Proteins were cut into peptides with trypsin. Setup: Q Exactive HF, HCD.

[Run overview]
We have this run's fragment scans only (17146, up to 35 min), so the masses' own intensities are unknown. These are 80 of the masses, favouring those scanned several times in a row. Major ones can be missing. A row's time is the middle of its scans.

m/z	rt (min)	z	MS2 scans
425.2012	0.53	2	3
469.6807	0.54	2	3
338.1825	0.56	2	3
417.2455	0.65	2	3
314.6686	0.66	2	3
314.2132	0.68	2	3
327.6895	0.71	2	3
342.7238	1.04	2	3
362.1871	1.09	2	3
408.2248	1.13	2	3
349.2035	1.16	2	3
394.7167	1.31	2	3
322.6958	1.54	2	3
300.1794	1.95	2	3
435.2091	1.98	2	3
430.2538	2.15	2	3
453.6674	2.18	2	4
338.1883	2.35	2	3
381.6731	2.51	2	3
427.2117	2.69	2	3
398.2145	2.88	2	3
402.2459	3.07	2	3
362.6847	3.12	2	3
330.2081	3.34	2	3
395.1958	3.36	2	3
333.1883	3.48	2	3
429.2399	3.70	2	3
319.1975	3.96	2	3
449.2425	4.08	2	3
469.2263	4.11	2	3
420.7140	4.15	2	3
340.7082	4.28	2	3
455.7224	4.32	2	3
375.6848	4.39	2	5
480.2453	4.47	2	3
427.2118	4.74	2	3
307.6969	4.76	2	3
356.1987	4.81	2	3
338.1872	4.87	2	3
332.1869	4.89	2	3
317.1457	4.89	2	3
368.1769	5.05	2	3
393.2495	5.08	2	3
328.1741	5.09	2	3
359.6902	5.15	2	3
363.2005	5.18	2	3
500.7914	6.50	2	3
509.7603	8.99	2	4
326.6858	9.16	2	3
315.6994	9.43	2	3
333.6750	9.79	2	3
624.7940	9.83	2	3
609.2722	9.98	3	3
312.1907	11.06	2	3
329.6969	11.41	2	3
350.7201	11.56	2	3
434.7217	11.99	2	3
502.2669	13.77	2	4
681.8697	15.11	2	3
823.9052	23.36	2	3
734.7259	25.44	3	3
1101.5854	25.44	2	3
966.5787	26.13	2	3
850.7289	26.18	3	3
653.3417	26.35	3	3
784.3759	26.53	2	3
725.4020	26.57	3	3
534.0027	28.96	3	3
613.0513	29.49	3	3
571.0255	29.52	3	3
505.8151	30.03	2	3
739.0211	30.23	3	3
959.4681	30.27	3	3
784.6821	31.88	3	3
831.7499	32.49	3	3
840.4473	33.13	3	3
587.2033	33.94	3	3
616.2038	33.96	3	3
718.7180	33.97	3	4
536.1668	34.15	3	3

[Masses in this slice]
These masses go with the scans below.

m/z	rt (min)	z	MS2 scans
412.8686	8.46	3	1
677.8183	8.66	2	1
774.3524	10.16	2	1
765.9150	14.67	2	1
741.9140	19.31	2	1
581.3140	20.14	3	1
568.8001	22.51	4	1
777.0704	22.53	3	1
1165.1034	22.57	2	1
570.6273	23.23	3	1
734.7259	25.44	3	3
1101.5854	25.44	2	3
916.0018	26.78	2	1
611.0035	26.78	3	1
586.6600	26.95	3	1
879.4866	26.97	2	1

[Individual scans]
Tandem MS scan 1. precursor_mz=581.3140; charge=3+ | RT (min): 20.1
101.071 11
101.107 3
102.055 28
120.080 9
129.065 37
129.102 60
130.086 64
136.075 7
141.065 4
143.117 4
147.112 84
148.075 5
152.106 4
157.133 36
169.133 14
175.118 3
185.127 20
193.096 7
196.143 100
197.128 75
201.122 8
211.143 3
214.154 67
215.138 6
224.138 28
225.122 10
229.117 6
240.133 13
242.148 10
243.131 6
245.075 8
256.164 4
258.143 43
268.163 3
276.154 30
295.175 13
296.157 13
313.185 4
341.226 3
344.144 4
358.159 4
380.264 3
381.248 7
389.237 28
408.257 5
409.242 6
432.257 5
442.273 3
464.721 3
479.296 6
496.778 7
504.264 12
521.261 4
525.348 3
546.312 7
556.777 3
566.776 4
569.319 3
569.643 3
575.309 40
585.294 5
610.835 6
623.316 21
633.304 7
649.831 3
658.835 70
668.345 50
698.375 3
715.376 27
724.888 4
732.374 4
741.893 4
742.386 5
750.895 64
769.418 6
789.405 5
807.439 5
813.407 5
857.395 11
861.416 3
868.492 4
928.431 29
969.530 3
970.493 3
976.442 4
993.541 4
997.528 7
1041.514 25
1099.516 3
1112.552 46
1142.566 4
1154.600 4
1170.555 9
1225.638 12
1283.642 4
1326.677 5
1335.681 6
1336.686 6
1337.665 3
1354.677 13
Best hit: QIALALRDEVEDLEK, probability 0.99
Matched peaks:
101.071	a1
101.107	imm K
102.055	imm E
129.102	y1-H2O
130.086	y1-NH3
147.112	y1
157.133	internal-IA-CO
185.127	internal-IA
201.122	internal-EV-CO
214.154	a2
215.138	internal-LE-CO
224.138	b2-H2O
225.122	b2-NH3
229.117	internal-EV
242.148	b2
243.131	internal-LE
245.075	internal-DE
256.164	internal-ALA
258.143	y2-H2O
276.154	y2
295.175	b3-H2O
296.157	b3-NH3
313.185	b3
341.226	internal-ALR
344.144	internal-DEV
358.159	internal-EVE
389.237	y3
408.257	b4-H2O
409.242	b4-NH3
432.257	b8-H2O^2
479.296	b5-H2O
496.778	b9-H2O^2
504.264	y4
546.312	b10-H2O^2
566.776	y9^2
575.309	prec-H2O^3
610.835	b11-H2O^2
623.316	y10^2
633.304	y5
649.831	y11-H2O^2
658.835	y11^2
668.345	b12-H2O^2
715.376	y12^2
724.888	b13-H2O^2
732.374	y6
741.893	y13-H2O^2
742.386	y13-NH3^2
750.895	y13^2
789.405	b14-H2O^2
807.439	y14^2
861.416	y7
976.442	y8
1335.681	b12-H2O
1336.686	b12-H2O iso1

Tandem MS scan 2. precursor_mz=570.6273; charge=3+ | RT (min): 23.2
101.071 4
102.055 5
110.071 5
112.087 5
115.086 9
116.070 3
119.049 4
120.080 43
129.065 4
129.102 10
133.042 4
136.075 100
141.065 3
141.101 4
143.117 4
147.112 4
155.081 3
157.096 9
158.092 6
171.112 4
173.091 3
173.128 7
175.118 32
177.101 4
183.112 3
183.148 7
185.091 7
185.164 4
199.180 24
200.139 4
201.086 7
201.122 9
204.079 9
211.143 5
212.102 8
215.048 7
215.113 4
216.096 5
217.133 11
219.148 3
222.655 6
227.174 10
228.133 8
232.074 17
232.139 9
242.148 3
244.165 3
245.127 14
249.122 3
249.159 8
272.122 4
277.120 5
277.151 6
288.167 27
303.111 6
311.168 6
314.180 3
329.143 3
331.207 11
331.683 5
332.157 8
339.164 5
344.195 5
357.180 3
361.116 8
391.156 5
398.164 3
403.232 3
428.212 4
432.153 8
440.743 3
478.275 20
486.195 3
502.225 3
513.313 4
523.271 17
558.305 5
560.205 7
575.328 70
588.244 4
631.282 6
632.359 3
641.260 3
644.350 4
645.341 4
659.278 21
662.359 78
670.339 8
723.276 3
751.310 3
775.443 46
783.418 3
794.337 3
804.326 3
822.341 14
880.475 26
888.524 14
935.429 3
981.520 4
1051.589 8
Best hit: AC[Carbamidomethyl]AEAGVYLISPFVGR, probability 0.99
Matched peaks:
101.071	internal-AG-CO
102.055	imm E
112.087	imm R-NH3
120.080	imm F
129.065	internal-AG
129.102	internal-GV-CO
133.042	imm C(cam)
136.075	imm Y
157.096	internal-GV
158.092	y1-NH3
173.091	internal-AE-CO
173.128	internal-IS-CO
175.118	y1
183.112	internal-IS-H2O
185.091	internal-SP
199.180	internal-LI-CO
201.086	internal-AE
201.122	internal-IS
204.079	a2
215.113	y2-NH3
217.133	internal-PF-CO
227.174	internal-LI
228.133	internal-AGV
232.074	b2
232.139	y2
245.127	internal-PF
249.159	internal-YL-CO
272.122	internal-AEA
277.151	internal-YL
288.167	y5^2
303.111	b3
314.180	y3-NH3
329.143	internal-AEAG
331.207	y3
331.683	y6^2
332.157	internal-SPF
344.195	internal-PFV
361.116	internal-C[Carbamidomethyl]AE
432.153	b4
478.275	y4
558.305	y5-NH3
560.205	b6
575.328	y5
631.282	a7
644.350	y6-H2O
659.278	b7
662.359	y6
775.443	y7
804.326	b8-H2O
822.341	b8
888.524	y8
935.429	b9
1051.589	y9

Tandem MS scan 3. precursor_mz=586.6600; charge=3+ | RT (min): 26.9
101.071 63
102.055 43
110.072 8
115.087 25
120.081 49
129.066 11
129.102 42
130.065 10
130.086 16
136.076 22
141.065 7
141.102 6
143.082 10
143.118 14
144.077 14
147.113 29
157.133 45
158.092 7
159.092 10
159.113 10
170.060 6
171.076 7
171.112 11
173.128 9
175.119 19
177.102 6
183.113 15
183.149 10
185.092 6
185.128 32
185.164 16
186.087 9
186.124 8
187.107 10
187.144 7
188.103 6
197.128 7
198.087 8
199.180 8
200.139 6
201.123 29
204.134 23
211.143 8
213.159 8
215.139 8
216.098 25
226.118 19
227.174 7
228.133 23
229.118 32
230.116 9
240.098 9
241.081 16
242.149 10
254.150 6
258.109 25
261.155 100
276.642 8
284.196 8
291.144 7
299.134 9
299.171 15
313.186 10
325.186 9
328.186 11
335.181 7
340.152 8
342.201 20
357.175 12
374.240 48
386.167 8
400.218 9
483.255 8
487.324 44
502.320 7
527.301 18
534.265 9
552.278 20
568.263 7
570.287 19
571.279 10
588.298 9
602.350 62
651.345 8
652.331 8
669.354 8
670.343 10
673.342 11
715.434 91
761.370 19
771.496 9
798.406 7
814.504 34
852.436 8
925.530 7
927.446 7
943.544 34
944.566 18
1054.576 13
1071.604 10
Best hit: LANTTSVQEVLDLLGGK, probability 0.99
Matched peaks:
101.071	imm Q
102.055	imm E
129.102	y1-H2O
130.086	y1-NH3
143.118	internal-LG-CO
147.113	y1
157.133	a2
158.092	internal-AN-CO
171.112	internal-LG
185.128	b2
185.164	internal-VL-CO
186.087	internal-AN
186.124	y2-H2O
187.107	y2-NH3
188.103	internal-NT-CO
198.087	internal-NT-H2O
199.180	internal-LL-CO
200.139	internal-VQ-CO
201.123	internal-EV-CO
204.134	y2
213.159	internal-VL
216.098	internal-NT
227.174	internal-LL
228.133	internal-VQ
229.118	internal-EV
240.098	internal-QE-H2O
258.109	internal-QE
261.155	y3
284.196	internal-LLG
299.171	b3
328.186	internal-VLD
342.201	internal-EVL
357.175	internal-VQE
374.240	y4
400.218	b4
483.255	b5-H2O
487.324	y5
527.301	y10-H2O^2
570.287	b6-H2O
588.298	b6
602.350	y6
669.354	b7-H2O
670.343	b7-NH3
715.434	y7
798.406	b8-NH3
814.504	y8
925.530	y9-H2O
927.446	b9-NH3
943.544	y9
1054.576	y10-NH3
1071.604	y10

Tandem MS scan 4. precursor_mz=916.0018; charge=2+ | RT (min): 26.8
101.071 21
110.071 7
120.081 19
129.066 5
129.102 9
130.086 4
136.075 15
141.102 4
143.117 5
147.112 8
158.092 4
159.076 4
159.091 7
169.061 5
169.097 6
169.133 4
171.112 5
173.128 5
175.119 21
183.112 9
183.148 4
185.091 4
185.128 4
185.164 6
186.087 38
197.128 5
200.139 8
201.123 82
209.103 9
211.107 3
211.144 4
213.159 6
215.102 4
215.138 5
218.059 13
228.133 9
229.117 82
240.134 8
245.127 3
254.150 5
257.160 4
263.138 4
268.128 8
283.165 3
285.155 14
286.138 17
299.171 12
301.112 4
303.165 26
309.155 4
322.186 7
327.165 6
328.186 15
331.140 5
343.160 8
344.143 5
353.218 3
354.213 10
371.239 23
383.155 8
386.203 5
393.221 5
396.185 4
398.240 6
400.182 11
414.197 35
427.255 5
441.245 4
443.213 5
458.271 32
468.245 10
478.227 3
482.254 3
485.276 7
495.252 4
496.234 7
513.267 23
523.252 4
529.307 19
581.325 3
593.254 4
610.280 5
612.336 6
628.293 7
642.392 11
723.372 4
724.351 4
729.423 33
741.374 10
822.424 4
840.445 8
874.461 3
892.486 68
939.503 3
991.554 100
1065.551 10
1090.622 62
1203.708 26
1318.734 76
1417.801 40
Best hit: DLGQVDLVVYSLASPVR, probability 0.99
Matched peaks:
101.071	imm Q
136.075	imm Y
143.117	internal-LG-CO
158.092	y1-NH3
159.076	internal-AS
169.133	internal-PV-CO
171.112	internal-LG
175.119	y1
185.091	internal-SP
185.128	internal-LA
185.164	internal-LV-CO
186.087	internal-GQ
197.128	internal-PV
200.139	internal-QV-CO
201.123	a2
211.107	b2-H2O
213.159	internal-LV
215.102	internal-VD
228.133	internal-QV
229.117	b2
257.160	y2-NH3
263.138	internal-VY
268.128	b3-H2O
285.155	internal-GQV
286.138	b3
299.171	internal-LGQ
328.186	internal-VDL
343.160	internal-QVD
354.213	y3-NH3
371.239	y3
386.203	a4
396.185	b4-H2O
398.240	internal-LGQV
400.182	internal-GQVD
414.197	b4
427.255	internal-VDLV
441.245	y4-NH3
458.271	y4
495.252	b5-H2O
496.234	b5-NH3
513.267	b5
529.307	y5
610.280	b6-H2O
628.293	b6
642.392	y6
723.372	b7-H2O
724.351	b7-NH3
729.423	y7
741.374	b7
840.445	b8
892.486	y8
939.503	b9
991.554	y9
1090.622	y10
1203.708	y11
1318.734	y12
1417.801	y13

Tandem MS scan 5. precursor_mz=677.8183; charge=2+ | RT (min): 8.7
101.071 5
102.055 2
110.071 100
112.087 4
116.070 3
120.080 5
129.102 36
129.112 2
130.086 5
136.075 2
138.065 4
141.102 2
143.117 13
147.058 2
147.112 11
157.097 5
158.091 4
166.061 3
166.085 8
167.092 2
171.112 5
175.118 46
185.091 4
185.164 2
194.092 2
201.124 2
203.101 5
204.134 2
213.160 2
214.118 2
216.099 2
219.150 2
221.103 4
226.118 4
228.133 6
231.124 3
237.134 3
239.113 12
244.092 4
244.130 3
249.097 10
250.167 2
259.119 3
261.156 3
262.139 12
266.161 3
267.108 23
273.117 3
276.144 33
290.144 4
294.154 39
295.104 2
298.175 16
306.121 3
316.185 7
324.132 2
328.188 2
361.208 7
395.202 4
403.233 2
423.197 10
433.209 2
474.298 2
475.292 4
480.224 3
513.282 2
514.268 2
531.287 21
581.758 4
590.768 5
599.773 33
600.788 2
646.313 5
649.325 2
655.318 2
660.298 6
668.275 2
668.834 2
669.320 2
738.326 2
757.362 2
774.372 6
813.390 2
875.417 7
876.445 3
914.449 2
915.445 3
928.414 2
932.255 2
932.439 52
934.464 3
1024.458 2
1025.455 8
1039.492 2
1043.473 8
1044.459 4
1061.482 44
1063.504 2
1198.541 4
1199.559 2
Best hit: GVHEGTQDQLDR, probability 0.99
Matched peaks:
101.071	imm Q
102.055	imm E
110.071	imm H
112.087	imm R-NH3
129.102	a2
129.112	imm R
157.097	b2
158.091	y1-NH3
175.118	y1
216.099	internal-QD-CO
237.134	internal-VH
239.113	internal-HE-CO
244.092	internal-QD
249.097	internal-HE-H2O
266.161	a3
267.108	internal-HE
273.117	y2-NH3
276.144	b3-H2O
290.144	y2
294.154	b3
395.202	a4
403.233	y3
423.197	b4
531.287	y4
581.758	b11-H2O^2
590.768	b11^2
599.773	y10^2
646.313	y5
774.372	y6
875.417	y7
932.439	y8
1043.473	y9-H2O
1044.459	y9-NH3
1061.482	y9
1198.541	y10

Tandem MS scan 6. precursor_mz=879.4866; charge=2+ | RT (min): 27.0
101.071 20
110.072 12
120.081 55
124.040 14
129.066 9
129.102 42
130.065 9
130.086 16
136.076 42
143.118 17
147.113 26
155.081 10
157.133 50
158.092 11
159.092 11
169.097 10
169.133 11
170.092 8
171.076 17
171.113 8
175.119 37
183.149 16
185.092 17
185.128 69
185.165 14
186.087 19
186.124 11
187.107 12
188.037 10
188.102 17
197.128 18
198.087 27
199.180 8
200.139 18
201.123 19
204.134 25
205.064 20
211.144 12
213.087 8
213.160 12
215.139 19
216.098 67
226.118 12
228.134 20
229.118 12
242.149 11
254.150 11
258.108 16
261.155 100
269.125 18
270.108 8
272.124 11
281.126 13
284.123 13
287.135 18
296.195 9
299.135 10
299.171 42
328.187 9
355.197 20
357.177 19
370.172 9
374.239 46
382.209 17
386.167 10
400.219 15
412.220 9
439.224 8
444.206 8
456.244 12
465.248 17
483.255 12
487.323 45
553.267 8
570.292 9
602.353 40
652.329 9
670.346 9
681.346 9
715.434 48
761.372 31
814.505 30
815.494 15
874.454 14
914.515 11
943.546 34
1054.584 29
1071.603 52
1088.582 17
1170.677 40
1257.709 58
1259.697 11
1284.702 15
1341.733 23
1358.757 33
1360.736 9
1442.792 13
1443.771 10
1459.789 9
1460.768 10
The same neutral mass as scan 3, at another charge and at about the same time. Shared peaks include scan 3's y3, y4, y5, y6, y7, y8, y9 and y10.
Best hit: LANTTSVQEVLDLLGGK, probability 0.99
Matched peaks:
101.071	imm Q
129.102	y1-H2O
130.086	y1-NH3
143.118	internal-LG-CO
147.113	y1
157.133	a2
158.092	internal-AN-CO
171.113	internal-LG
185.128	b2
185.165	internal-VL-CO
186.087	internal-AN
186.124	y2-H2O
187.107	y2-NH3
188.102	internal-NT-CO
198.087	internal-NT-H2O
200.139	internal-VQ-CO
201.123	internal-EV-CO
204.134	y2
213.160	internal-VL
216.098	internal-NT
228.134	internal-VQ
229.118	internal-EV
258.108	internal-QE
261.155	y3
269.125	internal-ANT-H2O
287.135	internal-ANT
299.171	b3
328.187	internal-VLD
357.177	internal-VQE
374.239	y4
382.209	b4-H2O
400.219	b4
444.206	internal-SVQE
456.244	internal-VQEV
483.255	b5-H2O
487.323	y5
570.292	b6-H2O
602.353	y6
670.346	b7-NH3
715.434	y7
814.505	y8
943.546	y9
1054.584	y10-NH3
1071.603	y10
1170.677	y11
1257.709	y12
1341.733	y13-NH3
1358.757	y13
1459.789	y14

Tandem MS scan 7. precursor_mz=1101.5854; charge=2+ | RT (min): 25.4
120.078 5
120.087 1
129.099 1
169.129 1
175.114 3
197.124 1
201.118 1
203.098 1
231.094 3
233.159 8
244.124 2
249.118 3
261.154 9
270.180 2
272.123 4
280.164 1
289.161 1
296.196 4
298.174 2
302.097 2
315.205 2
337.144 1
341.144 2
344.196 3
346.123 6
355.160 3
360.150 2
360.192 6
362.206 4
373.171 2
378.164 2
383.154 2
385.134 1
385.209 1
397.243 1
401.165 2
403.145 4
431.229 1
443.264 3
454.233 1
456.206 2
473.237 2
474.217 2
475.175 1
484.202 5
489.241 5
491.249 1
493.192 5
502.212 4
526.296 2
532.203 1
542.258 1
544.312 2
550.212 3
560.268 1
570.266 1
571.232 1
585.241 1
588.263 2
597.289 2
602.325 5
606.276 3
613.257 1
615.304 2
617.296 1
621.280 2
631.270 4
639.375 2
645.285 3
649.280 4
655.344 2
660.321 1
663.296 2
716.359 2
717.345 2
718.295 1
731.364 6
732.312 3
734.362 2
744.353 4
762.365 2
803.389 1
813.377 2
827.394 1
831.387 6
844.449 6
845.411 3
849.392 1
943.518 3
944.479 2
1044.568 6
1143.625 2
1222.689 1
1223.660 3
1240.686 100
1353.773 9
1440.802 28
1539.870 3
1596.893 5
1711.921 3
Best hit: IFTEDGVSIPVTVIEIEANR, probability 0.99
Matched peaks:
272.123	internal-DGV
280.164	internal-SIP-H2O
289.161	y2
298.174	internal-SIP
302.097	internal-EDG
344.196	b3-H2O
346.123	internal-TED
362.206	b3
378.164	internal-FTE
397.243	internal-VSIP
401.165	internal-EDGV
403.145	internal-TEDG
473.237	b4-H2O
489.241	y4
491.249	b4
493.192	internal-FTED
588.263	b5-H2O
602.325	y5
606.276	b5
645.285	b6-H2O
663.296	b6
731.364	y6
744.353	b7-H2O
762.365	b7
831.387	b8-H2O
844.449	y7
849.392	b8
943.518	y8
944.479	b9-H2O
1044.568	y9
1143.625	y10
1223.660	y11-NH3
1240.686	y11
1353.773	y12
1440.802	y13
1539.870	y14
1596.893	y15
1711.921	y16

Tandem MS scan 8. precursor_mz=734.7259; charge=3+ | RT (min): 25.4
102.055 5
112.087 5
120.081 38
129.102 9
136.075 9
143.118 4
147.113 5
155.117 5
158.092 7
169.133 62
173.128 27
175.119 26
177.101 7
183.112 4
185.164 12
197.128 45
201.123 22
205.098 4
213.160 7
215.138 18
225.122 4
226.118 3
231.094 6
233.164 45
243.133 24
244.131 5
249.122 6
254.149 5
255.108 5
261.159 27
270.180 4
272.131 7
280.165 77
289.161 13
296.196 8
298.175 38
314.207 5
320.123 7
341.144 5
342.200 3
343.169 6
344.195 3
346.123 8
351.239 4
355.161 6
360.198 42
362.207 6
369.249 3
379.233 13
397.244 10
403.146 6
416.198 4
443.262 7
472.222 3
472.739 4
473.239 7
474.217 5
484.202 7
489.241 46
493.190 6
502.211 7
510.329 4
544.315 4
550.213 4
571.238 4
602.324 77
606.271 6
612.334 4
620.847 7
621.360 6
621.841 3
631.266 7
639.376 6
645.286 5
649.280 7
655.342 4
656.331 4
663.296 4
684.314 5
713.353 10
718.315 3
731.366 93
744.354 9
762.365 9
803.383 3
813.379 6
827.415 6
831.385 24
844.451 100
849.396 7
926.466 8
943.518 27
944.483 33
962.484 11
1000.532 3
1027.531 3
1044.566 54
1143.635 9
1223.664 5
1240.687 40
The same neutral mass as scan 7, in a different charge state and at about the same time. Recurring here: that scan's y4, y5, y6, y7, y8, y9, y10 and y11.
Best hit: IFTEDGVSIPVTVIEIEANR, probability 0.99
Matched peaks:
102.055	imm E
112.087	imm R-NH3
120.081	imm F
158.092	y1-NH3
169.133	internal-PV-CO
173.128	internal-SI-CO
175.119	y1
183.112	internal-SI-H2O
185.164	internal-VI-CO
197.128	internal-PV
201.123	internal-SI
213.160	internal-VI
215.138	internal-IE-CO
225.122	internal-IE-H2O
233.164	a2
243.133	internal-IE
249.122	internal-FT
261.159	b2
272.131	y2-NH3
280.165	internal-SIP-H2O
289.161	y2
296.196	internal-TVI-H2O
298.175	internal-SIP
314.207	internal-TVI
342.200	internal-VIE
343.169	y3-NH3
344.195	b3-H2O
346.123	internal-TED
360.198	y3
362.207	b3
397.244	internal-VSIP
403.146	internal-TEDG
473.239	b4-H2O
489.241	y4
493.190	internal-FTED
510.329	internal-PVTVI
602.324	y5
606.271	b5
612.334	y11-NH3^2
620.847	y11^2
645.286	b6-H2O
663.296	b6
713.353	y6-H2O
731.366	y6
744.354	b7-H2O
762.365	b7
831.385	b8-H2O
844.451	y7
849.396	b8
943.518	y8
962.484	b9
1027.531	y9-NH3
1044.566	y9
1143.635	y10
1223.664	y11-NH3
1240.687	y11

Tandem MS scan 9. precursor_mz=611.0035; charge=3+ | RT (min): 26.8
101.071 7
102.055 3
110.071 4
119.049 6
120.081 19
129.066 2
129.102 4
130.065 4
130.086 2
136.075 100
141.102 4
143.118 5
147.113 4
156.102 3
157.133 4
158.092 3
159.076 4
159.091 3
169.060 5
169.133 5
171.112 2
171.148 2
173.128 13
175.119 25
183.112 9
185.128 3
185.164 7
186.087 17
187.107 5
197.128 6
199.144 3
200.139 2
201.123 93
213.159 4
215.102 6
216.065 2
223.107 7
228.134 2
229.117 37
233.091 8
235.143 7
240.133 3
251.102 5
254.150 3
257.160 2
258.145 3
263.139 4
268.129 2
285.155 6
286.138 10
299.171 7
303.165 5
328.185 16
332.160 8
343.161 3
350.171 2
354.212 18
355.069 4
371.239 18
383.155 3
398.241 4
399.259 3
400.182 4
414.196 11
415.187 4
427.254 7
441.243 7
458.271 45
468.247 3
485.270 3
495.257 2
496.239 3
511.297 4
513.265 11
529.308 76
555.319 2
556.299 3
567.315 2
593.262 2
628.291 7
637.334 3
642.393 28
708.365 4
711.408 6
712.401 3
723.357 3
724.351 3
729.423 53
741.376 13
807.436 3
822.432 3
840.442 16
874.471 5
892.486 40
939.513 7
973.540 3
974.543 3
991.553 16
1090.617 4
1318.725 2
The same neutral mass as scan 4, at another charge and at about the same time. The peaks in common include that scan's y4, y5, y6, y7, y8, y9, y10 and y12.
Best hit: DLGQVDLVVYSLASPVR, probability 0.99
Matched peaks:
101.071	imm Q
136.075	imm Y
143.118	internal-LG-CO
157.133	internal-LA-CO
158.092	y1-NH3
159.076	internal-AS
169.133	internal-PV-CO
171.112	internal-LG
171.148	internal-VV-CO
175.119	y1
185.128	internal-LA
185.164	internal-LV-CO
186.087	internal-GQ
187.107	internal-VD-CO
197.128	internal-PV
199.144	internal-VV
200.139	internal-QV-CO
201.123	a2
213.159	internal-LV
215.102	internal-VD
223.107	internal-YS-CO
228.134	internal-QV
229.117	b2
233.091	internal-YS-H2O
235.143	internal-VY-CO
251.102	internal-YS
257.160	y2-NH3
258.145	a3
263.139	internal-VY
268.129	b3-H2O
285.155	internal-GQV
286.138	b3
299.171	internal-LGQ
328.185	internal-VDL
332.160	internal-VYS-H2O
343.161	internal-QVD
350.171	internal-VYS
354.212	y3-NH3
371.239	y3
398.241	internal-LGQV
400.182	internal-GQVD
414.196	b4
427.254	internal-VDLV
441.243	y4-NH3
458.271	y4
485.270	a5
495.257	b5-H2O
496.239	b5-NH3
511.297	y5-H2O
513.265	b5
529.308	y5
628.291	b6
642.393	y6
711.408	y7-H2O
712.401	y7-NH3
724.351	b7-NH3
729.423	y7
741.376	b7
822.432	b8-H2O
840.442	b8
874.471	y8-H2O
892.486	y8
939.513	b9
973.540	y9-H2O
974.543	y9-H2O iso1
991.553	y9
1090.617	y10
1318.725	y12

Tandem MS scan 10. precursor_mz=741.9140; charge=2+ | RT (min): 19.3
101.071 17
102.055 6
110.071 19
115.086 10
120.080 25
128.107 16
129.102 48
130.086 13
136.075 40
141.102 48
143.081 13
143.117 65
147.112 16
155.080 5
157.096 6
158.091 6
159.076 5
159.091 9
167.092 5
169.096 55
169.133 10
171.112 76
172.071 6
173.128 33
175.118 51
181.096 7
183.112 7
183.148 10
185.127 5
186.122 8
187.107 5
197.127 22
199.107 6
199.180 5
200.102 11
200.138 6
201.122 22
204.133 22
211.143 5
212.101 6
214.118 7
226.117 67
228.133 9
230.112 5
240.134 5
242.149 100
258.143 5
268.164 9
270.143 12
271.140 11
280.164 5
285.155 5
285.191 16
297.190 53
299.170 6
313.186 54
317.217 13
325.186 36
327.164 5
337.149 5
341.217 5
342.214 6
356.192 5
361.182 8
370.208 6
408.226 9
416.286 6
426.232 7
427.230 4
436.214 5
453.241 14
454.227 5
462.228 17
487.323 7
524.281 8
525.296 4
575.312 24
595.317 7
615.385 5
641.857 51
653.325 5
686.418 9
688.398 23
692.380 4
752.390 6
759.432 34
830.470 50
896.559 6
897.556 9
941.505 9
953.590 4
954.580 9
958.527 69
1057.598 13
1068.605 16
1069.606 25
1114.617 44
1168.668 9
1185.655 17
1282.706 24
Best hit: VTPAGVQAAILTADR, probability 0.99
Matched peaks:
101.071	imm Q
158.091	y1-NH3
173.128	a2
175.118	y1
183.112	b2-H2O
201.122	b2
226.117	internal-PAG
228.133	internal-AGV
270.143	internal-TPA
271.140	internal-QAA
280.164	b3-H2O
285.155	internal-GVQ
299.170	internal-VQA
325.186	internal-PAGV
327.164	internal-TPAG
356.192	internal-AGVQ
361.182	y3
370.208	internal-VQAA
408.226	b5-H2O
426.232	b5
453.241	internal-PAGVQ
462.228	y4
524.281	internal-PAGVQA
525.296	b6
575.312	y5
641.857	y13^2
688.398	y6
692.380	y14^2
759.432	y7
830.470	y8
941.505	y9-NH3
958.527	y9
1057.598	y10
1114.617	y11
1185.655	y12
1282.706	y13

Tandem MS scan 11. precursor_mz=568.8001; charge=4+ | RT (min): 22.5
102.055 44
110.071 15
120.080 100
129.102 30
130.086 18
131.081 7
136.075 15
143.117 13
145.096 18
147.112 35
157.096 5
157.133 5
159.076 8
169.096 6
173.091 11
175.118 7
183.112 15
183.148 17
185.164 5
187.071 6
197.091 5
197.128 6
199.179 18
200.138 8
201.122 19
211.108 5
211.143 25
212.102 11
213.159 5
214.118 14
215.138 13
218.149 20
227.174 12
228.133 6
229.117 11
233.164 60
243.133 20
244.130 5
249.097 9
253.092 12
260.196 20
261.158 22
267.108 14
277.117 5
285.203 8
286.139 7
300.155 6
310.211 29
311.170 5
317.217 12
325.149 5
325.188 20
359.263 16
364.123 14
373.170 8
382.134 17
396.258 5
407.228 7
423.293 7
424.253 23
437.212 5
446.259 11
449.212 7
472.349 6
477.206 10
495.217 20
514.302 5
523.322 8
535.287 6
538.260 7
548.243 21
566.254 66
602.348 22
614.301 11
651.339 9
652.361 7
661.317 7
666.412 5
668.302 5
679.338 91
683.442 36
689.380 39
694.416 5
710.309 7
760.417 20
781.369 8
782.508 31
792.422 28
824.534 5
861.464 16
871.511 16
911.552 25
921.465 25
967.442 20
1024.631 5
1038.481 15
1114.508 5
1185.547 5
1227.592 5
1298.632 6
Best hit: LFGSIGTHDIADALTASGVEVAK, probability 0.99
Matched peaks:
102.055	imm E
110.071	imm H
120.080	imm F
129.102	y1-H2O
130.086	y1-NH3
147.112	y1
200.138	y2-H2O
201.122	y2-NH3
218.149	y2
233.164	a2
244.130	internal-SGV
261.158	b2
286.139	internal-GVE
300.155	internal-DIA
317.217	y3
373.170	internal-SGVE
437.212	internal-HDIA
446.259	y4
602.348	y6
614.301	b12^2
689.380	y7
760.417	y8
861.464	y9
1227.592	b12
1298.632	b13

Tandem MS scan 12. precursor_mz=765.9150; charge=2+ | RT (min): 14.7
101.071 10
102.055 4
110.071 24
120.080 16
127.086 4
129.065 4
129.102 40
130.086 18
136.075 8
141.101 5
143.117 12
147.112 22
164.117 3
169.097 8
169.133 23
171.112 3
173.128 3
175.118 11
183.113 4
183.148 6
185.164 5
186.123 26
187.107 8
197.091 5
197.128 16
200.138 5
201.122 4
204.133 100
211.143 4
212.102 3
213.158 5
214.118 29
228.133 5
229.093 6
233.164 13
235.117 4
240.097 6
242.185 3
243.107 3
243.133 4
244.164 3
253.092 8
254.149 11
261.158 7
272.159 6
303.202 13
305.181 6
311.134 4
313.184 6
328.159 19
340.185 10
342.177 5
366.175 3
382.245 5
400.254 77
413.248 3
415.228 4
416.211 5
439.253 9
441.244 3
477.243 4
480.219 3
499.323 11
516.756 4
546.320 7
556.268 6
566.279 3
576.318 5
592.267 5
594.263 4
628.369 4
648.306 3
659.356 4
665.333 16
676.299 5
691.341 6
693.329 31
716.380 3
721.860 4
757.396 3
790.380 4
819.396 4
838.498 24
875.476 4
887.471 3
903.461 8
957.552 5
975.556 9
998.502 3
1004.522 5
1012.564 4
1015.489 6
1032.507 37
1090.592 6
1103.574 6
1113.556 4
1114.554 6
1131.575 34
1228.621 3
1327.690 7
Best hit: VNNLDHPIEVPVGK, probability 0.99
Matched peaks:
102.055	imm E
110.071	imm H
129.102	y1-H2O
130.086	y1-NH3
147.112	y1
169.133	internal-VP-CO
183.148	internal-PI-CO
186.123	a2
187.107	y2-NH3
197.091	b2-NH3
197.128	internal-VP
200.138	internal-NL-CO
204.133	y2
211.143	internal-PI
214.118	b2
228.133	internal-NL
229.093	internal-NN
235.117	internal-HP
243.133	internal-IE
253.092	internal-DH
254.149	internal-PVG
303.202	y3
311.134	b3-NH3
328.159	b3
340.185	internal-PIE
342.177	internal-NNL
366.175	internal-LDH
382.245	y4-H2O
400.254	y4
413.248	a4
439.253	internal-PIEV
441.244	b4
477.243	internal-HPIE
480.219	internal-NLDH
499.323	y5
516.756	b9^2
556.268	b5
628.369	y6
659.356	y12^2
665.333	a6
676.299	b6-NH3
693.329	b6
716.380	y13^2
757.396	prec-NH3^2
790.380	b7
838.498	y8
903.461	b8
957.552	y9-H2O
975.556	y9
1032.507	b9
1090.592	y10
1103.574	a10
1113.556	b10-H2O
1114.554	b10-NH3
1131.575	b10
1228.621	b11
1327.690	b12

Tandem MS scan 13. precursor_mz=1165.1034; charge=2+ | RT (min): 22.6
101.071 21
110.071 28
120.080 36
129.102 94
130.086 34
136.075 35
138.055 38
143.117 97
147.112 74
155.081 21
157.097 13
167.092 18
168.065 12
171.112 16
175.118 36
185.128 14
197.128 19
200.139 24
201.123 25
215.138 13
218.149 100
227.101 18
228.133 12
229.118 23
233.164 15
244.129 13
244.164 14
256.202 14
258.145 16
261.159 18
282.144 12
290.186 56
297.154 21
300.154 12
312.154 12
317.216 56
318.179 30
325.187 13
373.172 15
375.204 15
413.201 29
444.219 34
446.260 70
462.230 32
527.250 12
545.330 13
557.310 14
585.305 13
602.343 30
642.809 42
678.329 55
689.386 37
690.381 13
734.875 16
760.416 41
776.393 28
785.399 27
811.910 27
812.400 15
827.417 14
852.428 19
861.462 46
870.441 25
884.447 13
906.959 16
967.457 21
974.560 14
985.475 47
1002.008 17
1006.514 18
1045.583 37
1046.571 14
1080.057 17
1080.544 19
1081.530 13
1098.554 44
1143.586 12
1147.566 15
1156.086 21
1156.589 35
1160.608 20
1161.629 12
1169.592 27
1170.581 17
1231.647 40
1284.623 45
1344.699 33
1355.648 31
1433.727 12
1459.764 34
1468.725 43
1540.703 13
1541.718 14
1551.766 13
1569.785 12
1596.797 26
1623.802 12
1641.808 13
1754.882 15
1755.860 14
Against scan 11, this peptide measures about 57.02 Da heavier. The peaks in common include scan 11's y1, y2, y3, y4, y6, y7, y8 and y9. Shifted by that mass, divided by the ion's charge: scan 11's b2 to 318.179, b12 to 1284.623, b12^2 to 642.809, b13 to 1355.648.
Best hit: [Carbamidomethyl]-LFGSIGTHDIADALTASGVEVAK, probability 0.75
Matched peaks:
110.071	imm H
120.080	imm F
129.102	y1-H2O
130.086	y1-NH3
143.117	a1
147.112	y1
157.097	internal-GV
171.112	b1
185.128	internal-IA
197.128	internal-LT-H2O
200.139	y2-H2O
201.123	y2-NH3
215.138	internal-LT
218.149	y2
229.118	internal-DI
244.129	internal-SGV
258.145	internal-GSI
290.186	a2
300.154	internal-DIA
317.216	y3
318.179	b2
373.172	internal-SGVE
375.204	b3
444.219	b4-H2O
446.260	y4
462.230	b4
545.330	y5
557.310	b5-H2O
585.305	b11^2
602.343	y6
642.809	b12^2
678.329	b13^2
689.386	y7
734.875	b14^2
760.416	y8
776.393	b15-H2O^2
785.399	b15^2
811.910	b16-H2O^2
852.428	b8-H2O
861.462	y9
870.441	b8
967.457	b9-H2O
974.560	y10
985.475	b9
1006.514	y21^2
1045.583	y11
1080.057	y22^2
1080.544	b10-H2O
1098.554	b10
1143.586	y12-NH3
1156.086	prec-H2O^2
1156.589	prec-NH3^2
1160.608	y12
1169.592	b11
1231.647	y13
1284.623	b12
1355.648	b13
1459.764	y15
1468.725	b14
1551.766	b15-H2O
1569.785	b15
1596.797	y16
1754.882	y18

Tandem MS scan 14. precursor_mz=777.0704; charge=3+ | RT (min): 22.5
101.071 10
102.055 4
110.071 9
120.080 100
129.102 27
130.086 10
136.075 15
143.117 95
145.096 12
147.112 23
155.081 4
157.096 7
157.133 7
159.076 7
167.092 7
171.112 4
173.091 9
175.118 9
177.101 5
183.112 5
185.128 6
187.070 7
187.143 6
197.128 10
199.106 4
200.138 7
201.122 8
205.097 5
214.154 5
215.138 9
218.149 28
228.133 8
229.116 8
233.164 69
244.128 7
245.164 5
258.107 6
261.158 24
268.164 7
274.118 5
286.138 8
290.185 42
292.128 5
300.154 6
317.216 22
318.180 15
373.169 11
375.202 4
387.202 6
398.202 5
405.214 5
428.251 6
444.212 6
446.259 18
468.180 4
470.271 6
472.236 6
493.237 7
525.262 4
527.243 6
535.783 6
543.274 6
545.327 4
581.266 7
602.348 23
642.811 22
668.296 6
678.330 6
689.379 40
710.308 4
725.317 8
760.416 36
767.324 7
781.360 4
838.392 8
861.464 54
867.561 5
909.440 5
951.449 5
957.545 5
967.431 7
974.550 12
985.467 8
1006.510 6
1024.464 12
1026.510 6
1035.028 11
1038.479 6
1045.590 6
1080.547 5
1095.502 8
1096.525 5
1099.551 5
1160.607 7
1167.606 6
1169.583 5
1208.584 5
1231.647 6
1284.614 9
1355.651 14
Against scan 11, this peptide measures about 57.02 Da heavier. Recurring here: scan 11's y1, y2, y3, y4, y6, y7, y8 and y9. Shifted by that mass, divided by the ion's charge: that scan's b12 to 1284.614, b12^2 to 642.811, b13 to 1355.651.
Best hit: LFGSIGTH[Carbamidomethyl]DIADALTASGVEVAK, probability 0.65
Matched peaks:
102.055	imm E
110.071	imm H
120.080	imm F
129.102	y1-H2O
130.086	y1-NH3
143.117	internal-IG-CO
145.096	internal-TA-CO
147.112	y1
155.081	internal-TA-H2O
157.096	internal-GV
157.133	internal-IA-CO
159.076	internal-GT
171.112	internal-IG
173.091	internal-TA
177.101	internal-FG-CO
185.128	internal-IA
187.070	internal-AD
187.143	internal-LT-CO
197.128	internal-LT-H2O
200.138	y2-H2O
201.122	y2-NH3
205.097	internal-FG
215.138	internal-LT
218.149	y2
229.116	internal-DI
233.164	a2
244.128	internal-SGV
258.107	internal-ADA
261.158	b2
274.118	internal-FGS-H2O
286.138	internal-GVE
290.185	a3
292.128	internal-FGS
300.154	internal-DIA
317.216	y3
318.180	b3
373.169	internal-SGVE
387.202	b4-H2O
405.214	b4
428.251	y4-H2O
446.259	y4
468.180	internal-GTH[Carbamidomethyl]D
493.237	b9^2
545.327	y5
602.348	y6
642.811	b12^2
678.330	b13^2
689.379	y7
760.416	y8
861.464	y9
974.550	y10
985.467	b9
1006.510	y20^2
1026.510	y21-NH3^2
1035.028	y21^2
1045.590	y11
1080.547	b10-H2O
1099.551	y22-H2O^2
1160.607	y12
1169.583	b11
1231.647	y13
1284.614	b12
1355.651	b13

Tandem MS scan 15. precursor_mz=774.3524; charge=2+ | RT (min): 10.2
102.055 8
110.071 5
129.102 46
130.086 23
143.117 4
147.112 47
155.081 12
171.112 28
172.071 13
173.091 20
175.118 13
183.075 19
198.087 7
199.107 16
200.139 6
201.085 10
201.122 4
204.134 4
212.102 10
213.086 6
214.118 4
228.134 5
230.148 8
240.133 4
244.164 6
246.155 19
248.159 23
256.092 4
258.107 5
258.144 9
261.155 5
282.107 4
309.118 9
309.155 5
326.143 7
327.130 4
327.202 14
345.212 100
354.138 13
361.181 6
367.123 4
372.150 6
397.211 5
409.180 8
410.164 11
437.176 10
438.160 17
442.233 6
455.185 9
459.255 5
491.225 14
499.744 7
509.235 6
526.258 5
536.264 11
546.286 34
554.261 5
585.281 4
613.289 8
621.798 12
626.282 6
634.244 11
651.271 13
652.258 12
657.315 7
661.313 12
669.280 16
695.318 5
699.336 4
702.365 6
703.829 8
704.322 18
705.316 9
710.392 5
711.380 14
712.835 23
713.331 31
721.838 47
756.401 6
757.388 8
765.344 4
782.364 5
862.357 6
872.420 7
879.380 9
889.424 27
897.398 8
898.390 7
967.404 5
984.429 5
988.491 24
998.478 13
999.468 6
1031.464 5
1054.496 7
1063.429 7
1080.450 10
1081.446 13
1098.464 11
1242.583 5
Best hit: no reliable match

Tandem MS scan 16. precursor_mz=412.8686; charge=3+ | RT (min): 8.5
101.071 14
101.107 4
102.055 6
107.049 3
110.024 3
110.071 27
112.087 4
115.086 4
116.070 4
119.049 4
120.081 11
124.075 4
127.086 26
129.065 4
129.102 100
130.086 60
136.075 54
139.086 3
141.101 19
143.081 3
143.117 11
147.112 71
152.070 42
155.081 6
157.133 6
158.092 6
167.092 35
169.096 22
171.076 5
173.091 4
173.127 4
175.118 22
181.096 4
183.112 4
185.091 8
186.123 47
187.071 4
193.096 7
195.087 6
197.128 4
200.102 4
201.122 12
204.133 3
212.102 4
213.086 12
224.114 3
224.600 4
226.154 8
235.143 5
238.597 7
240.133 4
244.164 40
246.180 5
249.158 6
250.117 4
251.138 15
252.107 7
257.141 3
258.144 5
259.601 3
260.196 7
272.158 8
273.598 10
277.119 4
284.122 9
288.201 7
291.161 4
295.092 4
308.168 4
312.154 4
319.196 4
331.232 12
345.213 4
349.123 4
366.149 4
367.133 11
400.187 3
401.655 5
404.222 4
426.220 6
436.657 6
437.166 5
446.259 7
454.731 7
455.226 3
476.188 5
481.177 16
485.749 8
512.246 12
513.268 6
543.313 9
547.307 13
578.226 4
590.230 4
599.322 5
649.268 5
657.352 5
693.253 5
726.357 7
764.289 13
Best hit: NVDGH[Carbamidomethyl]NPDAIK, probability 0.75
Matched peaks:
101.107	imm K
110.071	imm H
129.102	y1-H2O
130.086	y1-NH3
147.112	y1
186.123	a2
260.196	y2
272.158	y5^2
284.122	internal-PDA
331.232	y3
366.149	internal-GH[Carbamidomethyl]N
367.133	internal-DGH[Carbamidomethyl]
426.220	y7^2
446.259	y4
454.731	y8^2
481.177	internal-DGH[Carbamidomethyl]N
512.246	y9^2
543.313	y5
657.352	y6

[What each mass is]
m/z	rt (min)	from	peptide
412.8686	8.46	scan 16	NVDGH[Carbamidomethyl]NPDAIK (uncertain)
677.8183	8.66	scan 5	GVHEGTQDQLDR
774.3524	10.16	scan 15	unknown
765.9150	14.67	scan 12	VNNLDHPIEVPVGK
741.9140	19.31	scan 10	VTPAGVQAAILTADR
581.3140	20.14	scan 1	QIALALRDEVEDLEK
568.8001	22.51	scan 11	LFGSIGTHDIADALTASGVEVAK
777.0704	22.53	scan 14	LFGSIGTH[Carbamidomethyl]DIADALTASGVEVAK (uncertain)
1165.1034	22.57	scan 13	[Carbamidomethyl]-LFGSIGTHDIADALTASGVEVAK (uncertain)
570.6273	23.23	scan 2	AC[Carbamidomethyl]AEAGVYLISPFVGR
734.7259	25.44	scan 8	IFTEDGVSIPVTVIEIEANR
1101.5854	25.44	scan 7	IFTEDGVSIPVTVIEIEANR
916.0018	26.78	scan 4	DLGQVDLVVYSLASPVR
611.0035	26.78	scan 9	DLGQVDLVVYSLASPVR
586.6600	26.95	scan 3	LANTTSVQEVLDLLGGK
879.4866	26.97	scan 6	LANTTSVQEVLDLLGGK